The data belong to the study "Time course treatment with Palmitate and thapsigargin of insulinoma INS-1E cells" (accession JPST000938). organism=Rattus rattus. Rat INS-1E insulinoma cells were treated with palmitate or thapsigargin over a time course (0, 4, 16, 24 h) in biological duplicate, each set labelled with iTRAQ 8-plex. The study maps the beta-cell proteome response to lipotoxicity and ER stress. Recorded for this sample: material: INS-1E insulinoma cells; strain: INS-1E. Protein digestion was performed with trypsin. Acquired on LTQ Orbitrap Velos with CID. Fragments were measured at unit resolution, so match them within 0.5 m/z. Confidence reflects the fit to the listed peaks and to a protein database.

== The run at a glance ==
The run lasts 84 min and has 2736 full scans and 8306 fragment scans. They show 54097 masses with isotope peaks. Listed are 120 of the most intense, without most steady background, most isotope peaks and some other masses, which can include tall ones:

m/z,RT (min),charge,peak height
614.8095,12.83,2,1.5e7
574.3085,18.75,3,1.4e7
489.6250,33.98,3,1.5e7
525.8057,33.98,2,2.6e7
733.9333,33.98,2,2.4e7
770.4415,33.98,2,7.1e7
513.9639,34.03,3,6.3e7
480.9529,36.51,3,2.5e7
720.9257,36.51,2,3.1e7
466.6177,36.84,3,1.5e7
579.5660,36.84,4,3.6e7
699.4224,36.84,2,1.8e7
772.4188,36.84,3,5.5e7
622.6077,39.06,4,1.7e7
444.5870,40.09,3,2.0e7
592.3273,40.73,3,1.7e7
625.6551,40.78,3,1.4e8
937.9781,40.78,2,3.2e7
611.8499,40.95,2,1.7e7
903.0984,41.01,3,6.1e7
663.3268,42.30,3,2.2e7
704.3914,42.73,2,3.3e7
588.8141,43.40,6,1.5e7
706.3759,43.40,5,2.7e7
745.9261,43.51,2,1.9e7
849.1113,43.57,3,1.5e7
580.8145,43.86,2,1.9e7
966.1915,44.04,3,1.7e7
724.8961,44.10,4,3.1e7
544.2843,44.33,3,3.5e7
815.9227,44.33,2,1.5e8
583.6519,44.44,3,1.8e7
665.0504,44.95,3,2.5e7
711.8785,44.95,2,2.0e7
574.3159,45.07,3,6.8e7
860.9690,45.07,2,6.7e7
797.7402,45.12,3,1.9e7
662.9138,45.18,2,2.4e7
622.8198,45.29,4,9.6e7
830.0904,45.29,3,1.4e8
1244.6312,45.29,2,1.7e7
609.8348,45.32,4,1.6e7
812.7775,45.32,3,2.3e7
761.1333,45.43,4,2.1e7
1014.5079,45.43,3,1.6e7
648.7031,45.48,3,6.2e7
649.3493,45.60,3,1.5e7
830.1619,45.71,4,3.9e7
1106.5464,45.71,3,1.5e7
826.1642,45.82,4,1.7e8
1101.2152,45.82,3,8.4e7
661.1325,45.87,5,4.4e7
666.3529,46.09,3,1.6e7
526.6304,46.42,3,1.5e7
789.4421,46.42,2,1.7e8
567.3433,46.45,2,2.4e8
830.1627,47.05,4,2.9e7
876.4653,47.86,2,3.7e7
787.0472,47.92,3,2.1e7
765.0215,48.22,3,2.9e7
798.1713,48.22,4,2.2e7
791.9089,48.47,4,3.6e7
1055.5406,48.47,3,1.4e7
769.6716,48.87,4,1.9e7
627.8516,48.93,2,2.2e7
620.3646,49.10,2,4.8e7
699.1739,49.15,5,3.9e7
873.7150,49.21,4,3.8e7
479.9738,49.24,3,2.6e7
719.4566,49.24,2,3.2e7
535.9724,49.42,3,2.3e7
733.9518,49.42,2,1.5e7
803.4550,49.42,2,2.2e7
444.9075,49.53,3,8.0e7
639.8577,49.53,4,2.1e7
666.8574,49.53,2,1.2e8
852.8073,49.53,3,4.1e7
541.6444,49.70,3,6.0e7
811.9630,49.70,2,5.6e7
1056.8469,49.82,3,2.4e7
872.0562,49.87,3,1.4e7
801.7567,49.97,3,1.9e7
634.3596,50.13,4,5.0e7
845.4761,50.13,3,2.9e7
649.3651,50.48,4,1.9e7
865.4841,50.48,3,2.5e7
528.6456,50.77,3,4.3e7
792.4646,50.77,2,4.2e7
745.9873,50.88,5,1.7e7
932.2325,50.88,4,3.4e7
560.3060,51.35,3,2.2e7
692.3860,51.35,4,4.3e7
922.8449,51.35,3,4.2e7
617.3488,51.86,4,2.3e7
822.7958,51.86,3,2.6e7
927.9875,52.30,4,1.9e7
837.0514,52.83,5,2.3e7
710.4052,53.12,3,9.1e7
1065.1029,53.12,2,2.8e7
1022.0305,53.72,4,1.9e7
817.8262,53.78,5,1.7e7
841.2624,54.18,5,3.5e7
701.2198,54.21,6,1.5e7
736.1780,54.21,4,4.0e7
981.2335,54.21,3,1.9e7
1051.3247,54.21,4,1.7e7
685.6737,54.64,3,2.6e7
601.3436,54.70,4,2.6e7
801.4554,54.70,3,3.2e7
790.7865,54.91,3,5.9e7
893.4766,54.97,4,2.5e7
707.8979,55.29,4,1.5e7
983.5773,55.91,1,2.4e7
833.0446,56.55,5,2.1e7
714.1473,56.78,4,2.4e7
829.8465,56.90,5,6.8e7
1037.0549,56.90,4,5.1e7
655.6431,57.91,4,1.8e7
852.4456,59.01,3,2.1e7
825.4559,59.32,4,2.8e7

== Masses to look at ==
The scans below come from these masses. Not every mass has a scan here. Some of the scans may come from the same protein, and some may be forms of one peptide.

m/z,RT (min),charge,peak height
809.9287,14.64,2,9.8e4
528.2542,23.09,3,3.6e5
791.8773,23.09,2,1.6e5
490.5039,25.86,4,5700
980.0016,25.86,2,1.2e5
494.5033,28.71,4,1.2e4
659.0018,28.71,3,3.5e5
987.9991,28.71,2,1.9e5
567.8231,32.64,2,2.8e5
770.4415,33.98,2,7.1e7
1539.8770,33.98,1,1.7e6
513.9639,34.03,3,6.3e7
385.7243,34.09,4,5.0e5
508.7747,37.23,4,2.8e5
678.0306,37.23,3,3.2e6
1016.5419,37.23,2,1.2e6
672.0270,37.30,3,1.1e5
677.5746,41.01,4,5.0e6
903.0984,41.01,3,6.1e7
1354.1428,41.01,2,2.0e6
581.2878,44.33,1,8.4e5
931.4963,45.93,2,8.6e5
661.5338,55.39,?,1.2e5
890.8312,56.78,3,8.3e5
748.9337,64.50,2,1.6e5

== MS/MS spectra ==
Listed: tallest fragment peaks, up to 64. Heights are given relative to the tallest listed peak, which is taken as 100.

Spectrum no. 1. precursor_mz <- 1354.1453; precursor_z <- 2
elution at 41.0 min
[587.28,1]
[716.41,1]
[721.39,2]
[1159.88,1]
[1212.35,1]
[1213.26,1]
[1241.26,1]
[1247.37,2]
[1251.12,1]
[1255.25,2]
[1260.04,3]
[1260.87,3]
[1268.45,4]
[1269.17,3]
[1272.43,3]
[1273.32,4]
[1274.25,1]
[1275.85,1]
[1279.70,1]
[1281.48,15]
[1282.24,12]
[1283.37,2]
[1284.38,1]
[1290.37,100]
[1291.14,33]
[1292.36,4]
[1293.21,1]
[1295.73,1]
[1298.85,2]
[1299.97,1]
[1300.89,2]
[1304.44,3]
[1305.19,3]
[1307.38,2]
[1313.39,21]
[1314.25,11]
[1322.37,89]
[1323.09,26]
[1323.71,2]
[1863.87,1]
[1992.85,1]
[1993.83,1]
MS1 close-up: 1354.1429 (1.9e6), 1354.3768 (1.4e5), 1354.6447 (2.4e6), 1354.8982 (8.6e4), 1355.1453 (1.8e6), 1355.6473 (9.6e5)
Peptide candidates:
- [iTRAQ8plex]-LSSEM[Oxidation]NTSTVNSAREELM[Oxidation]ESR - toss-up
Ion assignments: no assignments

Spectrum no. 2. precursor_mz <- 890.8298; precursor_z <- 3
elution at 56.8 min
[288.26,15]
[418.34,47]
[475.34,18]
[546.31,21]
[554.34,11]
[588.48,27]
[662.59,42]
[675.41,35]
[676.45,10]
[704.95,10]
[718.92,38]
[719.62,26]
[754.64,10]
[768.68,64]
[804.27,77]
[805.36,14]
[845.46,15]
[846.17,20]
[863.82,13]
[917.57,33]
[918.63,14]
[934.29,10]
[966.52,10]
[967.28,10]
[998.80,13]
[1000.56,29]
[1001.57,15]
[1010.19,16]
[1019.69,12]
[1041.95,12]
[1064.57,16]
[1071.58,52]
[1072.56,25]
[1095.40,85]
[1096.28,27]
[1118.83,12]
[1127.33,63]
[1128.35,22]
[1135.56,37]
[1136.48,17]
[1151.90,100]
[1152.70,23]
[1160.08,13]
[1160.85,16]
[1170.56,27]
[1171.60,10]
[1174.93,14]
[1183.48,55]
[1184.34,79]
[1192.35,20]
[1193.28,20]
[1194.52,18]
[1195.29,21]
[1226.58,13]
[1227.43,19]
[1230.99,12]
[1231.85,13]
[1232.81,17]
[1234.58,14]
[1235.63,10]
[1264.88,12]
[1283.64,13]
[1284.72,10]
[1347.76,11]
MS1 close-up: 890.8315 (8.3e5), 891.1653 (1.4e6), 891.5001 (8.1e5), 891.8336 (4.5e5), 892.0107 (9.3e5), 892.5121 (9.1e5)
Peptide candidates:
- [iTRAQ8plex]-IGISK[iTRAQ8plex]SELVAM[Oxidation]LEEEELR - near certain
Ion assignments:
[288.26,15] = y2
[418.34,47] = b1
[475.34,18] = b2
[546.31,21] = y4
[554.34,11] = b5^2
[588.48,27] = b3
[662.59,42] = b7^2
[675.41,35] = y5
[676.45,10] = y5 isotope
[704.95,10] = unknown
[718.92,38] = b8^2
[719.62,26] = unknown
[754.64,10] = unknown
[768.68,64] = b9^2
[804.27,77] = b10^2 or y6
[805.36,14] = unknown
[845.46,15] = unknown
[846.17,20] = unknown
[863.82,13] = unknown
[917.57,33] = y7
[918.63,14] = y7 isotope
[934.29,10] = b12^2
[966.52,10] = unknown
[967.28,10] = unknown
[998.80,13] = b13^2 or y14^2
[1000.56,29] = unknown
[1001.57,15] = unknown
[1010.19,16] = unknown
[1019.69,12] = unknown
[1041.95,12] = y15^2
[1064.57,16] = y8
[1071.58,52] = unknown
[1072.56,25] = unknown
[1095.40,85] = unknown
[1096.28,27] = unknown
[1118.83,12] = b15-H2O^2 or y17-NH3^2
[1127.33,63] = y17^2
[1128.35,22] = unknown
[1135.56,37] = y9
[1136.48,17] = y9 isotope
[1151.90,100] = unknown
[1152.70,23] = unknown
[1160.08,13] = unknown
[1160.85,16] = unknown
[1170.56,27] = unknown
[1171.60,10] = unknown
[1174.93,14] = unknown
[1183.48,55] = unknown
[1184.34,79] = unknown
[1192.35,20] = b16^2
[1193.28,20] = unknown
[1194.52,18] = unknown
[1195.29,21] = unknown
[1226.58,13] = unknown
[1227.43,19] = unknown
[1230.99,12] = unknown
[1231.85,13] = unknown
[1232.81,17] = unknown
[1234.58,14] = y10
[1235.63,10] = y10 isotope
[1264.88,12] = unknown
[1283.64,13] = unknown
[1284.72,10] = unknown
[1347.76,11] = y11

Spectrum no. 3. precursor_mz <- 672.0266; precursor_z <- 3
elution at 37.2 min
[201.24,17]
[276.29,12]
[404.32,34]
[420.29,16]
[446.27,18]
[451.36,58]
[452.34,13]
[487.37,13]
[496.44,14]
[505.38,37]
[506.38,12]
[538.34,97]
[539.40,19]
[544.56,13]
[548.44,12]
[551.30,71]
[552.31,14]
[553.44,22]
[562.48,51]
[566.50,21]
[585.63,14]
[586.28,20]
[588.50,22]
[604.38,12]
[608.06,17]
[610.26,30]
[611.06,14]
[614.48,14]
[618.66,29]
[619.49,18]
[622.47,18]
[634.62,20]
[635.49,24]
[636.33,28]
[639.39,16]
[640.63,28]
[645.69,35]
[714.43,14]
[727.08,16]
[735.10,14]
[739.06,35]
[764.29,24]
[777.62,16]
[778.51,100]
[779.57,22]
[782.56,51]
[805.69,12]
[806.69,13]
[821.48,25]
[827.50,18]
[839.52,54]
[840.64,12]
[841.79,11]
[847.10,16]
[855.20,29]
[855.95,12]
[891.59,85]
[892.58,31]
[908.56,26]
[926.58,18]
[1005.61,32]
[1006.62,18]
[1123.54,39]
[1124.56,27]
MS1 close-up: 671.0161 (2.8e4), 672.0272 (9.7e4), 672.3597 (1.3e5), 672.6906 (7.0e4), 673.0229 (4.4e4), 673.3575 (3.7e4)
Peptide candidates:
- [iTRAQ8plex]-VM[Oxidation]VQINT[Dehydrated]SGEDSK[iTRAQ8plex] - toss-up
- [iTRAQ8plex]-VM[Oxidation]VQINTS[Dehydrated]GEDSK[iTRAQ8plex] - long shot
- [iTRAQ8plex]-VM[Oxidation]VQINTSGED[Dehydrated]SK[iTRAQ8plex] - long shot
Ion assignments, taking the likeliest candidate:
[201.24,17] = unknown
[276.29,12] = unknown
[404.32,34] = b1
[420.29,16] = y5^2
[446.27,18] = unknown
[451.36,58] = y1
[452.34,13] = y1 isotope
[487.37,13] = unknown
[496.44,14] = y7-H2O^2
[505.38,37] = y7^2
[506.38,12] = unknown
[538.34,97] = y2
[539.40,19] = y2 isotope
[544.56,13] = unknown
[548.44,12] = unknown
[551.30,71] = b2
[552.31,14] = b2 isotope
[553.44,22] = y8-H2O^2
[562.48,51] = y8^2
[566.50,21] = unknown
[585.63,14] = unknown
[586.28,20] = unknown
[588.50,22] = b8^2
[604.38,12] = unknown
[608.06,17] = b9-H2O^2
[610.26,30] = unknown
[611.06,14] = unknown
[614.48,14] = unknown
[618.66,29] = unknown
[619.49,18] = unknown
[622.47,18] = a3
[634.62,20] = unknown
[635.49,24] = unknown
[636.33,28] = unknown
[639.39,16] = unknown
[640.63,28] = unknown
[645.69,35] = unknown
[714.43,14] = unknown
[727.08,16] = unknown
[735.10,14] = unknown
[739.06,35] = b11^2
[764.29,24] = unknown
[777.62,16] = unknown
[778.51,100] = b4
[779.57,22] = b4 isotope
[782.56,51] = b12^2 or y4
[805.69,12] = unknown
[806.69,13] = unknown
[821.48,25] = y5-H2O
[827.50,18] = unknown
[839.52,54] = y5
[840.64,12] = y5 isotope
[841.79,11] = unknown
[847.10,16] = unknown
[855.20,29] = unknown
[855.95,12] = unknown
[891.59,85] = b5
[892.58,31] = b5 isotope
[908.56,26] = unknown
[926.58,18] = y6
[1005.61,32] = b6
[1006.62,18] = b6 isotope
[1123.54,39] = y8
[1124.56,27] = y8 isotope

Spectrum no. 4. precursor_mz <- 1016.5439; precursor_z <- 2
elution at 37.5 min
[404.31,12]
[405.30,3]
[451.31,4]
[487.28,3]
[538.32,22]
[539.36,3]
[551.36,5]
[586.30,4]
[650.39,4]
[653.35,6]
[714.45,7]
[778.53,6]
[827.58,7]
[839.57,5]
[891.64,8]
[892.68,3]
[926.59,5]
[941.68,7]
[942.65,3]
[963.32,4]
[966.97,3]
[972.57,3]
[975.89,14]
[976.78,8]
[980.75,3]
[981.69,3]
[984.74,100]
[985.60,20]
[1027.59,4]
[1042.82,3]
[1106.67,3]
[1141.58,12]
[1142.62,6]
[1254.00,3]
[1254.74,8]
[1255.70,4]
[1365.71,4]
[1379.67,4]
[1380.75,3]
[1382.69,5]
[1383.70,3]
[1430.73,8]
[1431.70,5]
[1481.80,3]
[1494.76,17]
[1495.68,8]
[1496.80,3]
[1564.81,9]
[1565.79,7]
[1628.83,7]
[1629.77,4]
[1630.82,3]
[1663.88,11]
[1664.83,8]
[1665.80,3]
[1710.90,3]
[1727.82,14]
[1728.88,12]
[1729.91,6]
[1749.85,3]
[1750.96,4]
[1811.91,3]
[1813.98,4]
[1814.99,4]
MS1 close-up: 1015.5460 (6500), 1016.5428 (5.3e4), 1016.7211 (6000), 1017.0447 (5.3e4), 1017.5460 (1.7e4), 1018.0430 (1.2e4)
Peptide candidates:
- [iTRAQ8plex]-VM[Oxidation]VQINTSGEDSK[iTRAQ8plex] - near certain
Ion assignments:
[404.31,12] = b1
[405.30,3] = b1 isotope
[451.31,4] = y1
[487.28,3] = unknown
[538.32,22] = y2
[539.36,3] = y2 isotope
[551.36,5] = b2
[586.30,4] = unknown
[650.39,4] = b3
[653.35,6] = y3
[714.45,7] = unknown
[778.53,6] = b4
[827.58,7] = unknown
[839.57,5] = y5
[891.64,8] = b5
[892.68,3] = b5 isotope
[926.59,5] = y6
[941.68,7] = unknown
[942.65,3] = unknown
[963.32,4] = unknown
[966.97,3] = unknown
[972.57,3] = unknown
[975.89,14] = unknown
[976.78,8] = unknown
[980.75,3] = unknown
[981.69,3] = unknown
[984.74,100] = unknown
[985.60,20] = unknown
[1027.59,4] = y7
[1042.82,3] = unknown
[1106.67,3] = b7
[1141.58,12] = y8
[1142.62,6] = y8 isotope
[1254.00,3] = unknown
[1254.74,8] = y9
[1255.70,4] = y9 isotope
[1365.71,4] = y10-NH3
[1379.67,4] = b10
[1380.75,3] = b10 isotope
[1382.69,5] = y10
[1383.70,3] = y10 isotope
[1430.73,8] = unknown
[1431.70,5] = unknown
[1481.80,3] = y11
[1494.76,17] = b11
[1495.68,8] = b11 isotope
[1496.80,3] = unknown
[1564.81,9] = b12-NH3
[1565.79,7] = b12-NH3 isotope
[1628.83,7] = y12
[1629.77,4] = y12 isotope
[1630.82,3] = unknown
[1663.88,11] = unknown
[1664.83,8] = unknown
[1665.80,3] = unknown
[1710.90,3] = unknown
[1727.82,14] = unknown
[1728.88,12] = unknown
[1729.91,6] = unknown
[1749.85,3] = unknown
[1750.96,4] = unknown
[1811.91,3] = unknown
[1813.98,4] = unknown
[1814.99,4] = unknown

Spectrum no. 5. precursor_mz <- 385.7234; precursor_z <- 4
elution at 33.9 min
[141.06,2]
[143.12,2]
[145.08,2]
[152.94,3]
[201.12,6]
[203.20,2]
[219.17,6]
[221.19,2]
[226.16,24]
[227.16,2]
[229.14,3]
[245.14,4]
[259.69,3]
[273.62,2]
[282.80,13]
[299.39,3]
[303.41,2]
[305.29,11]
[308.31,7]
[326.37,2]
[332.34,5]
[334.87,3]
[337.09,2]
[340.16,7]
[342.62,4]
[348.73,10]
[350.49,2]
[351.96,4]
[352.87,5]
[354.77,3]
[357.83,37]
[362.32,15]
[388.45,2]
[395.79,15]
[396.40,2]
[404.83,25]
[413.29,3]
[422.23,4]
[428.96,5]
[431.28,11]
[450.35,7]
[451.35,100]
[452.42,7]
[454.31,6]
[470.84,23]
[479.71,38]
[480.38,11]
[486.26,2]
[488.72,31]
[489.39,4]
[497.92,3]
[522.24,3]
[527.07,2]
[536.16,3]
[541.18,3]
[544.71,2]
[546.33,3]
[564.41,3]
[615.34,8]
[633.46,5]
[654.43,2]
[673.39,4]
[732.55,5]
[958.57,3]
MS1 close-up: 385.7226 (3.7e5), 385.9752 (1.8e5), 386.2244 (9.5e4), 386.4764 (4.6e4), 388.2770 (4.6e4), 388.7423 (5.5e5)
Peptide candidates:
- [iTRAQ8plex]-GPSSVEDIK[iTRAQ8plex] - very likely
Ion assignments:
[141.06,2] = unknown
[143.12,2] = unknown
[145.08,2] = unknown
[152.94,3] = unknown
[201.12,6] = unknown
[203.20,2] = unknown
[219.17,6] = unknown
[221.19,2] = unknown
[226.16,24] = y1^2
[227.16,2] = unknown
[229.14,3] = unknown
[245.14,4] = unknown
[259.69,3] = unknown
[273.62,2] = unknown
[282.80,13] = y2^2
[299.39,3] = unknown
[303.41,2] = unknown
[305.29,11] = unknown
[308.31,7] = unknown
[326.37,2] = unknown
[332.34,5] = unknown
[334.87,3] = unknown
[337.09,2] = unknown
[340.16,7] = unknown
[342.62,4] = unknown
[348.73,10] = unknown
[350.49,2] = unknown
[351.96,4] = unknown
[352.87,5] = unknown
[354.77,3] = unknown
[357.83,37] = b5-H2O^2
[362.32,15] = b1
[388.45,2] = unknown
[395.79,15] = y4-H2O^2
[396.40,2] = unknown
[404.83,25] = y4^2
[413.29,3] = unknown
[422.23,4] = unknown
[428.96,5] = unknown
[431.28,11] = b6^2 or a2
[450.35,7] = unknown
[451.35,100] = y1
[452.42,7] = y1 isotope
[454.31,6] = y5^2
[470.84,23] = unknown
[479.71,38] = b7-H2O^2
[480.38,11] = unknown
[486.26,2] = unknown
[488.72,31] = b7^2
[489.39,4] = unknown
[497.92,3] = y6^2
[522.24,3] = unknown
[527.07,2] = unknown
[536.16,3] = unknown
[541.18,3] = unknown
[544.71,2] = unknown
[546.33,3] = b3
[564.41,3] = y2
[615.34,8] = unknown
[633.46,5] = b4
[654.43,2] = unknown
[673.39,4] = unknown
[732.55,5] = b5
[958.57,3] = unknown

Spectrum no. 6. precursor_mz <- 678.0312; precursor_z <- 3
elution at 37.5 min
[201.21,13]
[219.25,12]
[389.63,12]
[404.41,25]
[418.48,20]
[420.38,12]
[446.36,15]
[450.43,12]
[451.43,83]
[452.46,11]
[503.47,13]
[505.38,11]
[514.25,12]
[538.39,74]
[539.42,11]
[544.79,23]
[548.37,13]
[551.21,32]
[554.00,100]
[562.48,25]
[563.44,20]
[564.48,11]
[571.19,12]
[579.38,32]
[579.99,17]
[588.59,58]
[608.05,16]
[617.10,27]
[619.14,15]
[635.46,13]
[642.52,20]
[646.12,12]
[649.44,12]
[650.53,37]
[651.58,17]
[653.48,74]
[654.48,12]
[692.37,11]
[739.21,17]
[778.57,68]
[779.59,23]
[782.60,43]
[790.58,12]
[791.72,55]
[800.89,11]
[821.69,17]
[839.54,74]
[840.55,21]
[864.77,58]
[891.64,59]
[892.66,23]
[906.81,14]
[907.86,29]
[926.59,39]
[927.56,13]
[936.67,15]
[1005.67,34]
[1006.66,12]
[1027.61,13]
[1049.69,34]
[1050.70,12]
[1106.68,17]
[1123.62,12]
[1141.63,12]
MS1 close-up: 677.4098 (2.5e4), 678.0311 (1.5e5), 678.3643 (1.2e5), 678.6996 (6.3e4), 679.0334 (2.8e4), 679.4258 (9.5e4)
Same neutral mass as scan 4, in a different charge state and at about the same time. Recurring here: scan 4's b7, y1, y2, y3, y5, y6, y7 and y8.
Peptide candidates:
- [iTRAQ8plex]-VM[Oxidation]VQINTSGEDSK[iTRAQ8plex] - near certain
Ion assignments:
[201.21,13] = unknown
[219.25,12] = unknown
[389.63,12] = unknown
[404.41,25] = b1
[418.48,20] = unknown
[420.38,12] = y5^2
[446.36,15] = unknown
[450.43,12] = unknown
[451.43,83] = y1
[452.46,11] = y1 isotope
[503.47,13] = b6^2
[505.38,11] = unknown
[514.25,12] = y7^2
[538.39,74] = y2
[539.42,11] = y2 isotope
[544.79,23] = unknown
[548.37,13] = unknown
[551.21,32] = unknown
[554.00,100] = b7^2
[562.48,25] = unknown
[563.44,20] = unknown
[564.48,11] = unknown
[571.19,12] = unknown
[579.38,32] = unknown
[579.99,17] = unknown
[588.59,58] = b8-H2O^2
[608.05,16] = unknown
[617.10,27] = b9-H2O^2
[619.14,15] = unknown
[635.46,13] = y3-H2O
[642.52,20] = unknown
[646.12,12] = unknown
[649.44,12] = unknown
[650.53,37] = b3
[651.58,17] = b3 isotope
[653.48,74] = y3
[654.48,12] = y3 isotope
[692.37,11] = unknown
[739.21,17] = b11-H2O^2
[778.57,68] = b4
[779.59,23] = b4 isotope
[782.60,43] = y4
[790.58,12] = unknown
[791.72,55] = b12^2
[800.89,11] = unknown
[821.69,17] = unknown
[839.54,74] = y5
[840.55,21] = y5 isotope
[864.77,58] = unknown
[891.64,59] = b5
[892.66,23] = b5 isotope
[906.81,14] = unknown
[907.86,29] = unknown
[926.59,39] = y6
[927.56,13] = y6 isotope
[936.67,15] = unknown
[1005.67,34] = b6
[1006.66,12] = b6 isotope
[1027.61,13] = y7
[1049.69,34] = unknown
[1050.70,12] = unknown
[1106.68,17] = b7
[1123.62,12] = y8-H2O
[1141.63,12] = y8

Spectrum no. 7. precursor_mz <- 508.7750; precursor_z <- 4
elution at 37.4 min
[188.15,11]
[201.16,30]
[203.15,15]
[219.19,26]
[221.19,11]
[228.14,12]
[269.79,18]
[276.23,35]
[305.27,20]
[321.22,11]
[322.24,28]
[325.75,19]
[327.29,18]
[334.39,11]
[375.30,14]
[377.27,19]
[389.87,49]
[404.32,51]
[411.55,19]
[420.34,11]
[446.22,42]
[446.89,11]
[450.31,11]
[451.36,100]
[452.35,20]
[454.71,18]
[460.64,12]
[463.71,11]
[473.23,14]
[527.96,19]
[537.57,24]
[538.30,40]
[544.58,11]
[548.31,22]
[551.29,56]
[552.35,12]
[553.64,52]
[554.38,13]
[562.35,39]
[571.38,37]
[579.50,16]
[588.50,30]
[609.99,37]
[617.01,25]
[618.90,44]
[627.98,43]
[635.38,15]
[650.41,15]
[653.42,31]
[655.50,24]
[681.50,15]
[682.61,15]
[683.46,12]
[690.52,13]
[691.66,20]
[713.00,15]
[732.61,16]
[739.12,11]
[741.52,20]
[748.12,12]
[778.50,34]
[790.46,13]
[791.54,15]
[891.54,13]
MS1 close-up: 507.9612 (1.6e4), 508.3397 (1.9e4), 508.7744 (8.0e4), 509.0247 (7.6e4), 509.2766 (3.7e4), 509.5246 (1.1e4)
The same neutral mass as scan 6, at another charge and at about the same time. The peaks in common include scan 6's b3, b4, b5, b7^2, b12^2, y1, y2 and y3.
Peptide candidates:
- [iTRAQ8plex]-VM[Oxidation]VQINTSGEDSK[iTRAQ8plex] - near certain
Ion assignments:
[188.15,11] = unknown
[201.16,30] = unknown
[203.15,15] = unknown
[219.19,26] = unknown
[221.19,11] = unknown
[228.14,12] = unknown
[269.79,18] = unknown
[276.23,35] = unknown
[305.27,20] = unknown
[321.22,11] = unknown
[322.24,28] = unknown
[325.75,19] = unknown
[327.29,18] = unknown
[334.39,11] = unknown
[375.30,14] = unknown
[377.27,19] = unknown
[389.87,49] = unknown
[404.32,51] = b1
[411.55,19] = unknown
[420.34,11] = unknown
[446.22,42] = unknown
[446.89,11] = unknown
[450.31,11] = unknown
[451.36,100] = y1
[452.35,20] = y1 isotope
[454.71,18] = unknown
[460.64,12] = unknown
[463.71,11] = y6^2
[473.23,14] = unknown
[527.96,19] = unknown
[537.57,24] = unknown
[538.30,40] = y2
[544.58,11] = unknown
[548.31,22] = unknown
[551.29,56] = b2
[552.35,12] = b2 isotope
[553.64,52] = b7^2
[554.38,13] = unknown
[562.35,39] = unknown
[571.38,37] = y8^2
[579.50,16] = unknown
[588.50,30] = b8-H2O^2
[609.99,37] = unknown
[617.01,25] = b9-H2O^2
[618.90,44] = unknown
[627.98,43] = y9^2
[635.38,15] = y3-H2O
[650.41,15] = b3
[653.42,31] = y3
[655.50,24] = unknown
[681.50,15] = b10-H2O^2
[682.61,15] = unknown
[683.46,12] = unknown
[690.52,13] = b10^2
[691.66,20] = unknown
[713.00,15] = unknown
[732.61,16] = unknown
[739.12,11] = unknown
[741.52,20] = y11^2
[748.12,12] = b11^2
[778.50,34] = b4
[790.46,13] = unknown
[791.54,15] = b12^2
[891.54,13] = b5

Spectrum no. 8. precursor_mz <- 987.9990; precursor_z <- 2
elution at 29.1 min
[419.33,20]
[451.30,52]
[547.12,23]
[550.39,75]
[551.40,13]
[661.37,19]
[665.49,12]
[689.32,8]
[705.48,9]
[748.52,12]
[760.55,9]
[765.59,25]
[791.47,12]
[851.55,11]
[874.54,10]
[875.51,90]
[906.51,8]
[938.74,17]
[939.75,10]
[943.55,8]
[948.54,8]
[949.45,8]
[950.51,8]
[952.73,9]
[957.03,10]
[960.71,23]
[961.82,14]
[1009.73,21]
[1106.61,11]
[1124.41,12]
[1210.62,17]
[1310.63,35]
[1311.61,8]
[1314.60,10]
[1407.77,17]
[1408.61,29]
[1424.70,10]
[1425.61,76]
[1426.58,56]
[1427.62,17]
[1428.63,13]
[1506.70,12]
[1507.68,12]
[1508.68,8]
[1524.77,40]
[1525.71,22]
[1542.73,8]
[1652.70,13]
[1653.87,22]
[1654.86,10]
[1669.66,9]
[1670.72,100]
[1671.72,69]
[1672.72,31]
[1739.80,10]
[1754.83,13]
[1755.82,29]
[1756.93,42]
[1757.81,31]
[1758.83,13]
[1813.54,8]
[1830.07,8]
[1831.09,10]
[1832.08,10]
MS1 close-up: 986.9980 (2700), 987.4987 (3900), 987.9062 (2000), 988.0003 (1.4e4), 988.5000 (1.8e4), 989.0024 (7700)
Peptide candidates:
- [iTRAQ8plex]-NQNSW[Dioxidation]GTGEDVK[iTRAQ8plex] - very likely
Ion assignments:
[419.33,20] = b1
[451.30,52] = y1
[547.12,23] = unknown
[550.39,75] = y2
[551.40,13] = y2 isotope
[661.37,19] = b3
[665.49,12] = y3
[689.32,8] = unknown
[705.48,9] = unknown
[748.52,12] = b4
[760.55,9] = unknown
[765.59,25] = unknown
[791.47,12] = unknown
[851.55,11] = y5
[874.54,10] = unknown
[875.51,90] = unknown
[906.51,8] = unknown
[938.74,17] = unknown
[939.75,10] = unknown
[943.55,8] = unknown
[948.54,8] = b5-H2O
[949.45,8] = unknown
[950.51,8] = unknown
[952.73,9] = unknown
[957.03,10] = unknown
[960.71,23] = unknown
[961.82,14] = unknown
[1009.73,21] = unknown
[1106.61,11] = b7-H2O
[1124.41,12] = b7
[1210.62,17] = y8-NH3
[1310.63,35] = b9
[1311.61,8] = b9 isotope
[1314.60,10] = y9
[1407.77,17] = unknown
[1408.61,29] = b10-NH3
[1424.70,10] = unknown
[1425.61,76] = b10
[1426.58,56] = b10 isotope
[1427.62,17] = unknown
[1428.63,13] = unknown
[1506.70,12] = b11-H2O
[1507.68,12] = unknown
[1508.68,8] = unknown
[1524.77,40] = b11
[1525.71,22] = b11 isotope
[1542.73,8] = unknown
[1652.70,13] = unknown
[1653.87,22] = unknown
[1654.86,10] = unknown
[1669.66,9] = unknown
[1670.72,100] = unknown
[1671.72,69] = unknown
[1672.72,31] = unknown
[1739.80,10] = unknown
[1754.83,13] = unknown
[1755.82,29] = unknown
[1756.93,42] = unknown
[1757.81,31] = unknown
[1758.83,13] = unknown
[1813.54,8] = unknown
[1830.07,8] = unknown
[1831.09,10] = unknown
[1832.08,10] = unknown

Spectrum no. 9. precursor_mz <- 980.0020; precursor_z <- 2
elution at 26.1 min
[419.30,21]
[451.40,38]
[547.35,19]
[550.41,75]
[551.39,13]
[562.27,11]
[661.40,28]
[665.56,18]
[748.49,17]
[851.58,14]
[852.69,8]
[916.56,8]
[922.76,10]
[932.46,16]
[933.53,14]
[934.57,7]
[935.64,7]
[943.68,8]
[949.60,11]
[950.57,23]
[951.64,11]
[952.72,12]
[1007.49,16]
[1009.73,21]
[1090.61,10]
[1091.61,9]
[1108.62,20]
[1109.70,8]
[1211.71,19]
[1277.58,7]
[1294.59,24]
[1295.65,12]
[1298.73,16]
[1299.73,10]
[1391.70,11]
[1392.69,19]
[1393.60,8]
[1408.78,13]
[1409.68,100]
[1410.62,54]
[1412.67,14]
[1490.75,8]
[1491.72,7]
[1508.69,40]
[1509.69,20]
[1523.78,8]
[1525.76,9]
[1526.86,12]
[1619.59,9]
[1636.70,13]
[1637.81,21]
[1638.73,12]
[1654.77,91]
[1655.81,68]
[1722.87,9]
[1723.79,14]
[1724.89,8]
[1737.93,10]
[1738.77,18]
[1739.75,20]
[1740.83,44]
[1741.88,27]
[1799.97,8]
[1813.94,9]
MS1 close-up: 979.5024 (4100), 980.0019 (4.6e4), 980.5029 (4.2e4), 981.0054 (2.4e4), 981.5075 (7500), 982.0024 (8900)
Relative to scan 8, this peptide measures about 15.99 Da lighter. Recurring here: that scan's b1, b3, b4, y1, y2, y3 and y5. Shifted by that mass: scan 8's b7 to 1108.62, b9 to 1294.59, b10 to 1409.68, b11 to 1508.69, y9 to 1298.73.
Peptide candidates:
- [iTRAQ8plex]-NQNSW[Oxidation]GTGEDVK[iTRAQ8plex] - very likely
Ion assignments:
[419.30,21] = b1
[451.40,38] = y1
[547.35,19] = b2
[550.41,75] = y2
[551.39,13] = y2 isotope
[562.27,11] = unknown
[661.40,28] = b3
[665.56,18] = y3
[748.49,17] = b4
[851.58,14] = y5
[852.69,8] = y5 isotope
[916.56,8] = unknown
[922.76,10] = unknown
[932.46,16] = b5-H2O
[933.53,14] = unknown
[934.57,7] = unknown
[935.64,7] = y6-NH3
[943.68,8] = unknown
[949.60,11] = unknown
[950.57,23] = b5
[951.64,11] = b5 isotope
[952.72,12] = y6
[1007.49,16] = b6
[1009.73,21] = y7
[1090.61,10] = b7-H2O
[1091.61,9] = unknown
[1108.62,20] = b7
[1109.70,8] = b7 isotope
[1211.71,19] = y8
[1277.58,7] = b9-NH3
[1294.59,24] = b9
[1295.65,12] = b9 isotope
[1298.73,16] = y9
[1299.73,10] = y9 isotope
[1391.70,11] = b10-H2O
[1392.69,19] = b10-NH3
[1393.60,8] = b10-NH3 isotope
[1408.78,13] = unknown
[1409.68,100] = b10
[1410.62,54] = b10 isotope
[1412.67,14] = y10
[1490.75,8] = b11-H2O
[1491.72,7] = unknown
[1508.69,40] = b11
[1509.69,20] = b11 isotope
[1523.78,8] = y11-NH3
[1525.76,9] = unknown
[1526.86,12] = unknown
[1619.59,9] = unknown
[1636.70,13] = unknown
[1637.81,21] = unknown
[1638.73,12] = unknown
[1654.77,91] = unknown
[1655.81,68] = unknown
[1722.87,9] = unknown
[1723.79,14] = unknown
[1724.89,8] = unknown
[1737.93,10] = unknown
[1738.77,18] = unknown
[1739.75,20] = unknown
[1740.83,44] = unknown
[1741.88,27] = unknown
[1799.97,8] = unknown
[1813.94,9] = unknown

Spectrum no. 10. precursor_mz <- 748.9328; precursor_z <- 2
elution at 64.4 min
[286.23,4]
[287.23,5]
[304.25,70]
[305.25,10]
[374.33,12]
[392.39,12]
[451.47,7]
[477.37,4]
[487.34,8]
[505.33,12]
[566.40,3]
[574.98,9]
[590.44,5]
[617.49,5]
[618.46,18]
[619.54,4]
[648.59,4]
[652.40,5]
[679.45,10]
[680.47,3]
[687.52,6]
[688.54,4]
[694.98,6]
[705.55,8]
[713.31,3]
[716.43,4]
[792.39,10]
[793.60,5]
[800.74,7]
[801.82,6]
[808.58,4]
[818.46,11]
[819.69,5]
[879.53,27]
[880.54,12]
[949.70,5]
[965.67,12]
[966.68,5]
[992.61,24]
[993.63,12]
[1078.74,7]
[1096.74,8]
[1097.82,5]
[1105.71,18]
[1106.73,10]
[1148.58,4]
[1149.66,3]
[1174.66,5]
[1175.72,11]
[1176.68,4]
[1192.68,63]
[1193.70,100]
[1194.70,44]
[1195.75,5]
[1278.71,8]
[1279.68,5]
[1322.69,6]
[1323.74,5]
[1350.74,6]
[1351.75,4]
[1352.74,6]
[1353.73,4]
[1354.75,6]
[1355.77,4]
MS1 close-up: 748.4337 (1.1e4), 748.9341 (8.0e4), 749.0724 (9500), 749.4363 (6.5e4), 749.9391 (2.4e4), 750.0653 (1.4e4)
Peptide candidates:
- [iTRAQ8plex]-SLLSLFLDER - near certain
Ion assignments:
[286.23,4] = y2-H2O
[287.23,5] = y2-NH3
[304.25,70] = y2
[305.25,10] = unknown
[374.33,12] = unknown
[392.39,12] = b1
[451.47,7] = unknown
[477.37,4] = a2
[487.34,8] = b2-H2O
[505.33,12] = b2
[566.40,3] = unknown
[574.98,9] = unknown
[590.44,5] = a3
[617.49,5] = unknown
[618.46,18] = b3
[619.54,4] = b3 isotope
[648.59,4] = unknown
[652.40,5] = unknown
[679.45,10] = y5
[680.47,3] = y5 isotope
[687.52,6] = b4-H2O
[688.54,4] = unknown
[694.98,6] = unknown
[705.55,8] = b4
[713.31,3] = unknown
[716.43,4] = unknown
[792.39,10] = y6
[793.60,5] = unknown
[800.74,7] = unknown
[801.82,6] = unknown
[808.58,4] = unknown
[818.46,11] = b5
[819.69,5] = unknown
[879.53,27] = y7
[880.54,12] = y7 isotope
[949.70,5] = unknown
[965.67,12] = b6
[966.68,5] = b6 isotope
[992.61,24] = y8
[993.63,12] = y8 isotope
[1078.74,7] = b7
[1096.74,8] = unknown
[1097.82,5] = unknown
[1105.71,18] = y9
[1106.73,10] = y9 isotope
[1148.58,4] = unknown
[1149.66,3] = unknown
[1174.66,5] = unknown
[1175.72,11] = b8-H2O
[1176.68,4] = b8-H2O isotope
[1192.68,63] = unknown
[1193.70,100] = b8
[1194.70,44] = b8 isotope
[1195.75,5] = unknown
[1278.71,8] = unknown
[1279.68,5] = unknown
[1322.69,6] = b9
[1323.74,5] = b9 isotope
[1350.74,6] = unknown
[1351.75,4] = unknown
[1352.74,6] = unknown
[1353.73,4] = unknown
[1354.75,6] = unknown
[1355.77,4] = unknown

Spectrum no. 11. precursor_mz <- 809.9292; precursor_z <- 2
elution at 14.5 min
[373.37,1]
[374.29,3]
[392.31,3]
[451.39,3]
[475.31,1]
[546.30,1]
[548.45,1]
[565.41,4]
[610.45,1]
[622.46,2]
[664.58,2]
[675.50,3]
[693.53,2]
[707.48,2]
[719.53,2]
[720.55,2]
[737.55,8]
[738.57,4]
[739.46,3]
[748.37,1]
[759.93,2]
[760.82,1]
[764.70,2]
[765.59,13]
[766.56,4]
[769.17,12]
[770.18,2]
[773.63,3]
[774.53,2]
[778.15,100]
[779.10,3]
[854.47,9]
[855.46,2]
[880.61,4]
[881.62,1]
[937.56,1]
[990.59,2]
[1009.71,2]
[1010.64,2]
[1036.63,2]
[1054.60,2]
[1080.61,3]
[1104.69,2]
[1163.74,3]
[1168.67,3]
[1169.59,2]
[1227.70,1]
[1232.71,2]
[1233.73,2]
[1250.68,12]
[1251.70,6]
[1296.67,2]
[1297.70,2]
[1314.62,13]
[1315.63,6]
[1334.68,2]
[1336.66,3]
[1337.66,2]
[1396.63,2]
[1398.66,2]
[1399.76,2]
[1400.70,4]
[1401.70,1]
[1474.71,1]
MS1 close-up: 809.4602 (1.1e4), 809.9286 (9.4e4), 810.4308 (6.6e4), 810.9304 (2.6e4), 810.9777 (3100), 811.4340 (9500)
Peptide candidates:
- [iTRAQ8plex]-SM[Oxidation]AEDTVNK[iTRAQ8plex] - near certain
Ion assignments:
[373.37,1] = unknown
[374.29,3] = y4-H2O^2
[392.31,3] = b1
[451.39,3] = y1
[475.31,1] = unknown
[546.30,1] = unknown
[548.45,1] = unknown
[565.41,4] = y2
[610.45,1] = unknown
[622.46,2] = unknown
[664.58,2] = unknown
[675.50,3] = unknown
[693.53,2] = unknown
[707.48,2] = unknown
[719.53,2] = unknown
[720.55,2] = unknown
[737.55,8] = unknown
[738.57,4] = unknown
[739.46,3] = b4
[748.37,1] = unknown
[759.93,2] = unknown
[760.82,1] = unknown
[764.70,2] = unknown
[765.59,13] = y4
[766.56,4] = y4 isotope
[769.17,12] = unknown
[770.18,2] = unknown
[773.63,3] = unknown
[774.53,2] = unknown
[778.15,100] = unknown
[779.10,3] = unknown
[854.47,9] = b5
[855.46,2] = b5 isotope
[880.61,4] = y5
[881.62,1] = y5 isotope
[937.56,1] = unknown
[990.59,2] = unknown
[1009.71,2] = unknown
[1010.64,2] = unknown
[1036.63,2] = unknown
[1054.60,2] = b7
[1080.61,3] = y7
[1104.69,2] = unknown
[1163.74,3] = unknown
[1168.67,3] = b8
[1169.59,2] = b8 isotope
[1227.70,1] = unknown
[1232.71,2] = unknown
[1233.73,2] = unknown
[1250.68,12] = unknown
[1251.70,6] = unknown
[1296.67,2] = unknown
[1297.70,2] = unknown
[1314.62,13] = unknown
[1315.63,6] = unknown
[1334.68,2] = unknown
[1336.66,3] = unknown
[1337.66,2] = unknown
[1396.63,2] = unknown
[1398.66,2] = unknown
[1399.76,2] = unknown
[1400.70,4] = unknown
[1401.70,1] = unknown
[1474.71,1] = unknown

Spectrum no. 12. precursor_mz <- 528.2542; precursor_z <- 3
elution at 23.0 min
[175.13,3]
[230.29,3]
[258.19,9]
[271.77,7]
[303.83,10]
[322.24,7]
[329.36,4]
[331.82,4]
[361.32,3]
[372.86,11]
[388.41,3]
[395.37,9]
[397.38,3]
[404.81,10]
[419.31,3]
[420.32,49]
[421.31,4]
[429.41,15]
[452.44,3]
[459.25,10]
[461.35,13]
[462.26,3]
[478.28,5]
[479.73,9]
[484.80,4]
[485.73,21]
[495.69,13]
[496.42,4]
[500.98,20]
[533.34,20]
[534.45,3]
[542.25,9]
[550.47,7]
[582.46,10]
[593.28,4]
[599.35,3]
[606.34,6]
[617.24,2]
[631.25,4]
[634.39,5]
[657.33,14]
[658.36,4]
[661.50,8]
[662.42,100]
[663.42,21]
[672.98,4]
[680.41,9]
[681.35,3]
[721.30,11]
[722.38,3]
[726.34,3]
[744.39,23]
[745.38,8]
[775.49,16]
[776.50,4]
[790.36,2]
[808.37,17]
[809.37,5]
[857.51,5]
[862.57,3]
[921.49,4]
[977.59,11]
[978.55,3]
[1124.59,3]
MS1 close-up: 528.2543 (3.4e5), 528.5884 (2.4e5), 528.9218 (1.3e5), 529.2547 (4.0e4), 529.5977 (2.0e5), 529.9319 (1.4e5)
Peptide candidates:
- [iTRAQ8plex]-DLELSDM[Oxidation]HM[Oxidation]R - near certain
Ion assignments:
[175.13,3] = y1
[230.29,3] = y3^2
[258.19,9] = unknown
[271.77,7] = unknown
[303.83,10] = y4^2
[322.24,7] = y2
[329.36,4] = unknown
[331.82,4] = unknown
[361.32,3] = y5^2
[372.86,11] = unknown
[388.41,3] = unknown
[395.37,9] = unknown
[397.38,3] = unknown
[404.81,10] = y6^2
[419.31,3] = unknown
[420.32,49] = b1
[421.31,4] = b1 isotope
[429.41,15] = unknown
[452.44,3] = unknown
[459.25,10] = y3
[461.35,13] = y7^2
[462.26,3] = unknown
[478.28,5] = unknown
[479.73,9] = unknown
[484.80,4] = unknown
[485.73,21] = unknown
[495.69,13] = unknown
[496.42,4] = unknown
[500.98,20] = unknown
[533.34,20] = b2
[534.45,3] = b2 isotope
[542.25,9] = unknown
[550.47,7] = unknown
[582.46,10] = y9^2
[593.28,4] = unknown
[599.35,3] = unknown
[606.34,6] = y4
[617.24,2] = unknown
[631.25,4] = b8^2
[634.39,5] = a3
[657.33,14] = unknown
[658.36,4] = unknown
[661.50,8] = unknown
[662.42,100] = b3
[663.42,21] = b3 isotope
[672.98,4] = unknown
[680.41,9] = unknown
[681.35,3] = unknown
[721.30,11] = y5
[722.38,3] = y5 isotope
[726.34,3] = unknown
[744.39,23] = unknown
[745.38,8] = unknown
[775.49,16] = b4
[776.50,4] = b4 isotope
[790.36,2] = y6-H2O
[808.37,17] = y6
[809.37,5] = y6 isotope
[857.51,5] = unknown
[862.57,3] = b5
[921.49,4] = y7
[977.59,11] = b6
[978.55,3] = b6 isotope
[1124.59,3] = b7

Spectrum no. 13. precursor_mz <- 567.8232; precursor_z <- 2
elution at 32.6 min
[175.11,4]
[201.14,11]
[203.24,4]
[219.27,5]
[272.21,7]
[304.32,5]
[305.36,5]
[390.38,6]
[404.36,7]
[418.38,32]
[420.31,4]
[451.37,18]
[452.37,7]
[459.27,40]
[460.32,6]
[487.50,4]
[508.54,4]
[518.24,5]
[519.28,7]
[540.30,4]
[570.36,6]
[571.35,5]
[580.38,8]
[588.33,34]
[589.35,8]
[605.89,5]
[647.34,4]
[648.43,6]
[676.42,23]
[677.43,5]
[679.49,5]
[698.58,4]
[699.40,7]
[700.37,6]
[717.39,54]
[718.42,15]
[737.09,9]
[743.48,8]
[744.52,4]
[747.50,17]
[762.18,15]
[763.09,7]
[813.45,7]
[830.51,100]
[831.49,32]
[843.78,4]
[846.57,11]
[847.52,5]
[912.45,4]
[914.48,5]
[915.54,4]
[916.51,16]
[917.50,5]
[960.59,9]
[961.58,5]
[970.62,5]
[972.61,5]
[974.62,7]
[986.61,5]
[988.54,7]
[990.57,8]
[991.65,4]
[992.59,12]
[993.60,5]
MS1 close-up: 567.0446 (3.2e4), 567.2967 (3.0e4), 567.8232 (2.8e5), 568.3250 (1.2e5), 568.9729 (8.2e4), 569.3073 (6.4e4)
Peptide candidates:
- [iTRAQ8plex]-LEEAVNR - very likely
Ion assignments:
[175.11,4] = y1
[201.14,11] = unknown
[203.24,4] = unknown
[219.27,5] = unknown
[272.21,7] = y2-NH3
[304.32,5] = unknown
[305.36,5] = unknown
[390.38,6] = a1
[404.36,7] = unknown
[418.38,32] = b1
[420.31,4] = unknown
[451.37,18] = unknown
[452.37,7] = unknown
[459.27,40] = y4
[460.32,6] = y4 isotope
[487.50,4] = unknown
[508.54,4] = unknown
[518.24,5] = unknown
[519.28,7] = unknown
[540.30,4] = unknown
[570.36,6] = y5-H2O
[571.35,5] = unknown
[580.38,8] = unknown
[588.33,34] = y5
[589.35,8] = y5 isotope
[605.89,5] = unknown
[647.34,4] = unknown
[648.43,6] = a3
[676.42,23] = b3
[677.43,5] = b3 isotope
[679.49,5] = unknown
[698.58,4] = unknown
[699.40,7] = y6-H2O
[700.37,6] = unknown
[717.39,54] = y6
[718.42,15] = y6 isotope
[737.09,9] = unknown
[743.48,8] = unknown
[744.52,4] = unknown
[747.50,17] = b4
[762.18,15] = unknown
[763.09,7] = unknown
[813.45,7] = unknown
[830.51,100] = unknown
[831.49,32] = unknown
[843.78,4] = unknown
[846.57,11] = b5
[847.52,5] = b5 isotope
[912.45,4] = unknown
[914.48,5] = unknown
[915.54,4] = unknown
[916.51,16] = unknown
[917.50,5] = unknown
[960.59,9] = b6
[961.58,5] = b6 isotope
[970.62,5] = unknown
[972.61,5] = unknown
[974.62,7] = unknown
[986.61,5] = unknown
[988.54,7] = unknown
[990.57,8] = unknown
[991.65,4] = unknown
[992.59,12] = unknown
[993.60,5] = unknown

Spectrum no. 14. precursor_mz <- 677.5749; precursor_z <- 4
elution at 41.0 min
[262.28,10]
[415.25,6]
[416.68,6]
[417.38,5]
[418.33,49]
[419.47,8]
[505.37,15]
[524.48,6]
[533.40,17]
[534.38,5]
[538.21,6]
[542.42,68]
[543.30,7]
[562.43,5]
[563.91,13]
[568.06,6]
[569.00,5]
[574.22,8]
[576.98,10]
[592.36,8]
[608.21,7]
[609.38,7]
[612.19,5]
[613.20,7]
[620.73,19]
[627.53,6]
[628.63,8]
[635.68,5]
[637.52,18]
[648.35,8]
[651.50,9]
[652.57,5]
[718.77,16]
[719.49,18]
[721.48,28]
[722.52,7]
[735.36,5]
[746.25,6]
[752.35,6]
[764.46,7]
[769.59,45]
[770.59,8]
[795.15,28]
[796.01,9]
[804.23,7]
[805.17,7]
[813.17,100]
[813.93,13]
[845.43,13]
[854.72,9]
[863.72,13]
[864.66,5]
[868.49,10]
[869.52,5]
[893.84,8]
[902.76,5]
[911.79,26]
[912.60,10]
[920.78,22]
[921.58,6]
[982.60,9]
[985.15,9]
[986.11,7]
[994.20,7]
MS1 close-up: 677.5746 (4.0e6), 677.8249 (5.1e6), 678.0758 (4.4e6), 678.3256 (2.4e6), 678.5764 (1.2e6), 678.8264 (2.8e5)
Peptide candidates:
- [iTRAQ8plex]-LSSEM[Oxidation]NTSTVNSAREELM[Oxidation]ESR - near certain
Ion assignments:
[262.28,10] = y2
[415.25,6] = unknown
[416.68,6] = unknown
[417.38,5] = unknown
[418.33,49] = b1
[419.47,8] = b1 isotope
[505.37,15] = b2
[524.48,6] = unknown
[533.40,17] = y8^2
[534.38,5] = unknown
[538.21,6] = y4
[542.42,68] = y14^3 or b7^2
[543.30,7] = unknown
[562.43,5] = unknown
[563.91,13] = unknown
[568.06,6] = unknown
[569.00,5] = unknown
[574.22,8] = unknown
[576.98,10] = unknown
[592.36,8] = b3
[608.21,7] = unknown
[609.38,7] = unknown
[612.19,5] = unknown
[613.20,7] = unknown
[620.73,19] = unknown
[627.53,6] = unknown
[628.63,8] = unknown
[635.68,5] = unknown
[637.52,18] = unknown
[648.35,8] = unknown
[651.50,9] = y5
[652.57,5] = unknown
[718.77,16] = y12^2
[719.49,18] = unknown
[721.48,28] = b4
[722.52,7] = b4 isotope
[735.36,5] = unknown
[746.25,6] = unknown
[752.35,6] = unknown
[764.46,7] = unknown
[769.59,45] = y13^2
[770.59,8] = unknown
[795.15,28] = unknown
[796.01,9] = unknown
[804.23,7] = unknown
[805.17,7] = unknown
[813.17,100] = y14^2
[813.93,13] = unknown
[845.43,13] = unknown
[854.72,9] = unknown
[863.72,13] = y15^2
[864.66,5] = unknown
[868.49,10] = b5
[869.52,5] = b5 isotope
[893.84,8] = unknown
[902.76,5] = unknown
[911.79,26] = unknown
[912.60,10] = unknown
[920.78,22] = y16^2
[921.58,6] = unknown
[982.60,9] = b6
[985.15,9] = y17-H2O^2
[986.11,7] = unknown
[994.20,7] = y17^2

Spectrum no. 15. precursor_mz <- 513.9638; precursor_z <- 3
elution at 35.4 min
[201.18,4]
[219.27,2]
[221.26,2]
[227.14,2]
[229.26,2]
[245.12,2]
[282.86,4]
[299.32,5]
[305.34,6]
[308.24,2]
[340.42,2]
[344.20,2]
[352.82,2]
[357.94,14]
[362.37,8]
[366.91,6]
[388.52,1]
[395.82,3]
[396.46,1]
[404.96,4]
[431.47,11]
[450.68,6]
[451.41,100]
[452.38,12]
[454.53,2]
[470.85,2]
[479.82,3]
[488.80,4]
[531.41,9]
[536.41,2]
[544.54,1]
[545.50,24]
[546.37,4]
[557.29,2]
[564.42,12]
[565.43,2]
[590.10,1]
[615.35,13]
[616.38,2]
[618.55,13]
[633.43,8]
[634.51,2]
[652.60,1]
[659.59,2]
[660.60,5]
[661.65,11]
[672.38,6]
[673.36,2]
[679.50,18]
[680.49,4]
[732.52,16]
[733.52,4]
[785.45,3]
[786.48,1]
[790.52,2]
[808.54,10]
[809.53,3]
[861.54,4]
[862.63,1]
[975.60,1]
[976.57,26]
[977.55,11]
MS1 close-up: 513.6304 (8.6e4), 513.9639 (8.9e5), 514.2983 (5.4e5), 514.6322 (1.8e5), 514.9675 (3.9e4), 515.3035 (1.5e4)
Same neutral mass as scan 5, at another charge. Recurring here: scan 5's b1, b4, b5, y1, y2, y2^2 and y4^2.
Peptide candidates:
- [iTRAQ8plex]-GPSSVEDIK[iTRAQ8plex] - near certain
Ion assignments:
[201.18,4] = unknown
[219.27,2] = unknown
[221.26,2] = unknown
[227.14,2] = unknown
[229.26,2] = unknown
[245.12,2] = unknown
[282.86,4] = y2^2
[299.32,5] = unknown
[305.34,6] = unknown
[308.24,2] = b4-H2O^2
[340.42,2] = y3^2
[344.20,2] = unknown
[352.82,2] = unknown
[357.94,14] = b5-H2O^2
[362.37,8] = b1
[366.91,6] = b5^2
[388.52,1] = unknown
[395.82,3] = y4-H2O^2
[396.46,1] = unknown
[404.96,4] = y4^2
[431.47,11] = b6^2
[450.68,6] = unknown
[451.41,100] = y1
[452.38,12] = y1 isotope
[454.53,2] = unknown
[470.85,2] = unknown
[479.82,3] = b7-H2O^2
[488.80,4] = unknown
[531.41,9] = unknown
[536.41,2] = b8-H2O^2
[544.54,1] = unknown
[545.50,24] = b8^2
[546.37,4] = unknown
[557.29,2] = unknown
[564.42,12] = y2
[565.43,2] = y2 isotope
[590.10,1] = unknown
[615.35,13] = b4-H2O
[616.38,2] = b4-H2O isotope
[618.55,13] = unknown
[633.43,8] = b4
[634.51,2] = b4 isotope
[652.60,1] = unknown
[659.59,2] = unknown
[660.60,5] = unknown
[661.65,11] = unknown
[672.38,6] = unknown
[673.36,2] = unknown
[679.50,18] = y3
[680.49,4] = y3 isotope
[732.52,16] = b5
[733.52,4] = b5 isotope
[785.45,3] = unknown
[786.48,1] = unknown
[790.52,2] = y4-H2O
[808.54,10] = y4
[809.53,3] = y4 isotope
[861.54,4] = b6
[862.63,1] = b6 isotope
[975.60,1] = unknown
[976.57,26] = b7
[977.55,11] = b7 isotope

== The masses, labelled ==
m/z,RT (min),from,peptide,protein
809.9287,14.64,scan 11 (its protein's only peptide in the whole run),[iTRAQ8plex]-SM[Oxidation]AEDTVNK[iTRAQ8plex],Gpd2 (rests on one peptide)
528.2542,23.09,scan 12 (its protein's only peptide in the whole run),[iTRAQ8plex]-DLELSDM[Oxidation]HM[Oxidation]R,Phc2 (rests on one peptide)
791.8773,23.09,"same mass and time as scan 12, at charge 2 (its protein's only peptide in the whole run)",[iTRAQ8plex]-DLELSDM[Oxidation]HM[Oxidation]R,Phc2 (rests on one peptide)
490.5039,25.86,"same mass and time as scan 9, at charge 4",[iTRAQ8plex]-NQNSW[Oxidation]GTGEDVK[iTRAQ8plex],Lmnb1
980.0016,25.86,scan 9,[iTRAQ8plex]-NQNSW[Oxidation]GTGEDVK[iTRAQ8plex],Lmnb1
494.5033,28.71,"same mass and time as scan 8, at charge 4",[iTRAQ8plex]-NQNSW[Dioxidation]GTGEDVK[iTRAQ8plex],Lmnb1
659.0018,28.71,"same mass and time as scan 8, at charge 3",[iTRAQ8plex]-NQNSW[Dioxidation]GTGEDVK[iTRAQ8plex],Lmnb1
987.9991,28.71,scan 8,[iTRAQ8plex]-NQNSW[Dioxidation]GTGEDVK[iTRAQ8plex],Lmnb1
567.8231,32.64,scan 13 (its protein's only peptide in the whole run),[iTRAQ8plex]-LEEAVNR,Terf2 (rests on one peptide)
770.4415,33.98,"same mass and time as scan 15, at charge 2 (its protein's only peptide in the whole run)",[iTRAQ8plex]-GPSSVEDIK[iTRAQ8plex],Npm1 (rests on one peptide)
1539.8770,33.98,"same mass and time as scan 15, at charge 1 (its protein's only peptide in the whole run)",[iTRAQ8plex]-GPSSVEDIK[iTRAQ8plex],Npm1 (rests on one peptide)
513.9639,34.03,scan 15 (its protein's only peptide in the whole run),[iTRAQ8plex]-GPSSVEDIK[iTRAQ8plex],Npm1 (rests on one peptide)
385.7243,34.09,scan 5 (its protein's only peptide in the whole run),[iTRAQ8plex]-GPSSVEDIK[iTRAQ8plex],Npm1 (rests on one peptide)
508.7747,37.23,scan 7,[iTRAQ8plex]-VM[Oxidation]VQINTSGEDSK[iTRAQ8plex],Plpbp
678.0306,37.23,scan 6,[iTRAQ8plex]-VM[Oxidation]VQINTSGEDSK[iTRAQ8plex],Plpbp
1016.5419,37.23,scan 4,[iTRAQ8plex]-VM[Oxidation]VQINTSGEDSK[iTRAQ8plex],Plpbp
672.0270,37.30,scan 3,[iTRAQ8plex]-VM[Oxidation]VQINT[Dehydrated]SGEDSK[iTRAQ8plex] (site uncertain),Plpbp
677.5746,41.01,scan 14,[iTRAQ8plex]-LSSEM[Oxidation]NTSTVNSAREELM[Oxidation]ESR,a variant or close relative of Lmnb1
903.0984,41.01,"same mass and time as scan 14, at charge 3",[iTRAQ8plex]-LSSEM[Oxidation]NTSTVNSAREELM[Oxidation]ESR,a variant or close relative of Lmnb1
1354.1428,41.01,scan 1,[iTRAQ8plex]-LSSEM[Oxidation]NTSTVNSAREELM[Oxidation]ESR (uncertain),"a variant or close relative of Lmnb1, if the peptide is right"
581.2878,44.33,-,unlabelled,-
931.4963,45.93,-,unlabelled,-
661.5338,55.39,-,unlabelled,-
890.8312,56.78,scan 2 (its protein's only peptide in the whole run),[iTRAQ8plex]-IGISK[iTRAQ8plex]SELVAM[Oxidation]LEEEELR,Arl1 (rests on one peptide)
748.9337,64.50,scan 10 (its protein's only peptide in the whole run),[iTRAQ8plex]-SLLSLFLDER,Dolk (rests on one peptide)

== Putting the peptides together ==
- Scans 8, 9 and 14: 2 peptides of Lamin-B1 (Lmnb1, P70615, Rattus norvegicus) or of its close relatives. Scan 1 may belong here too.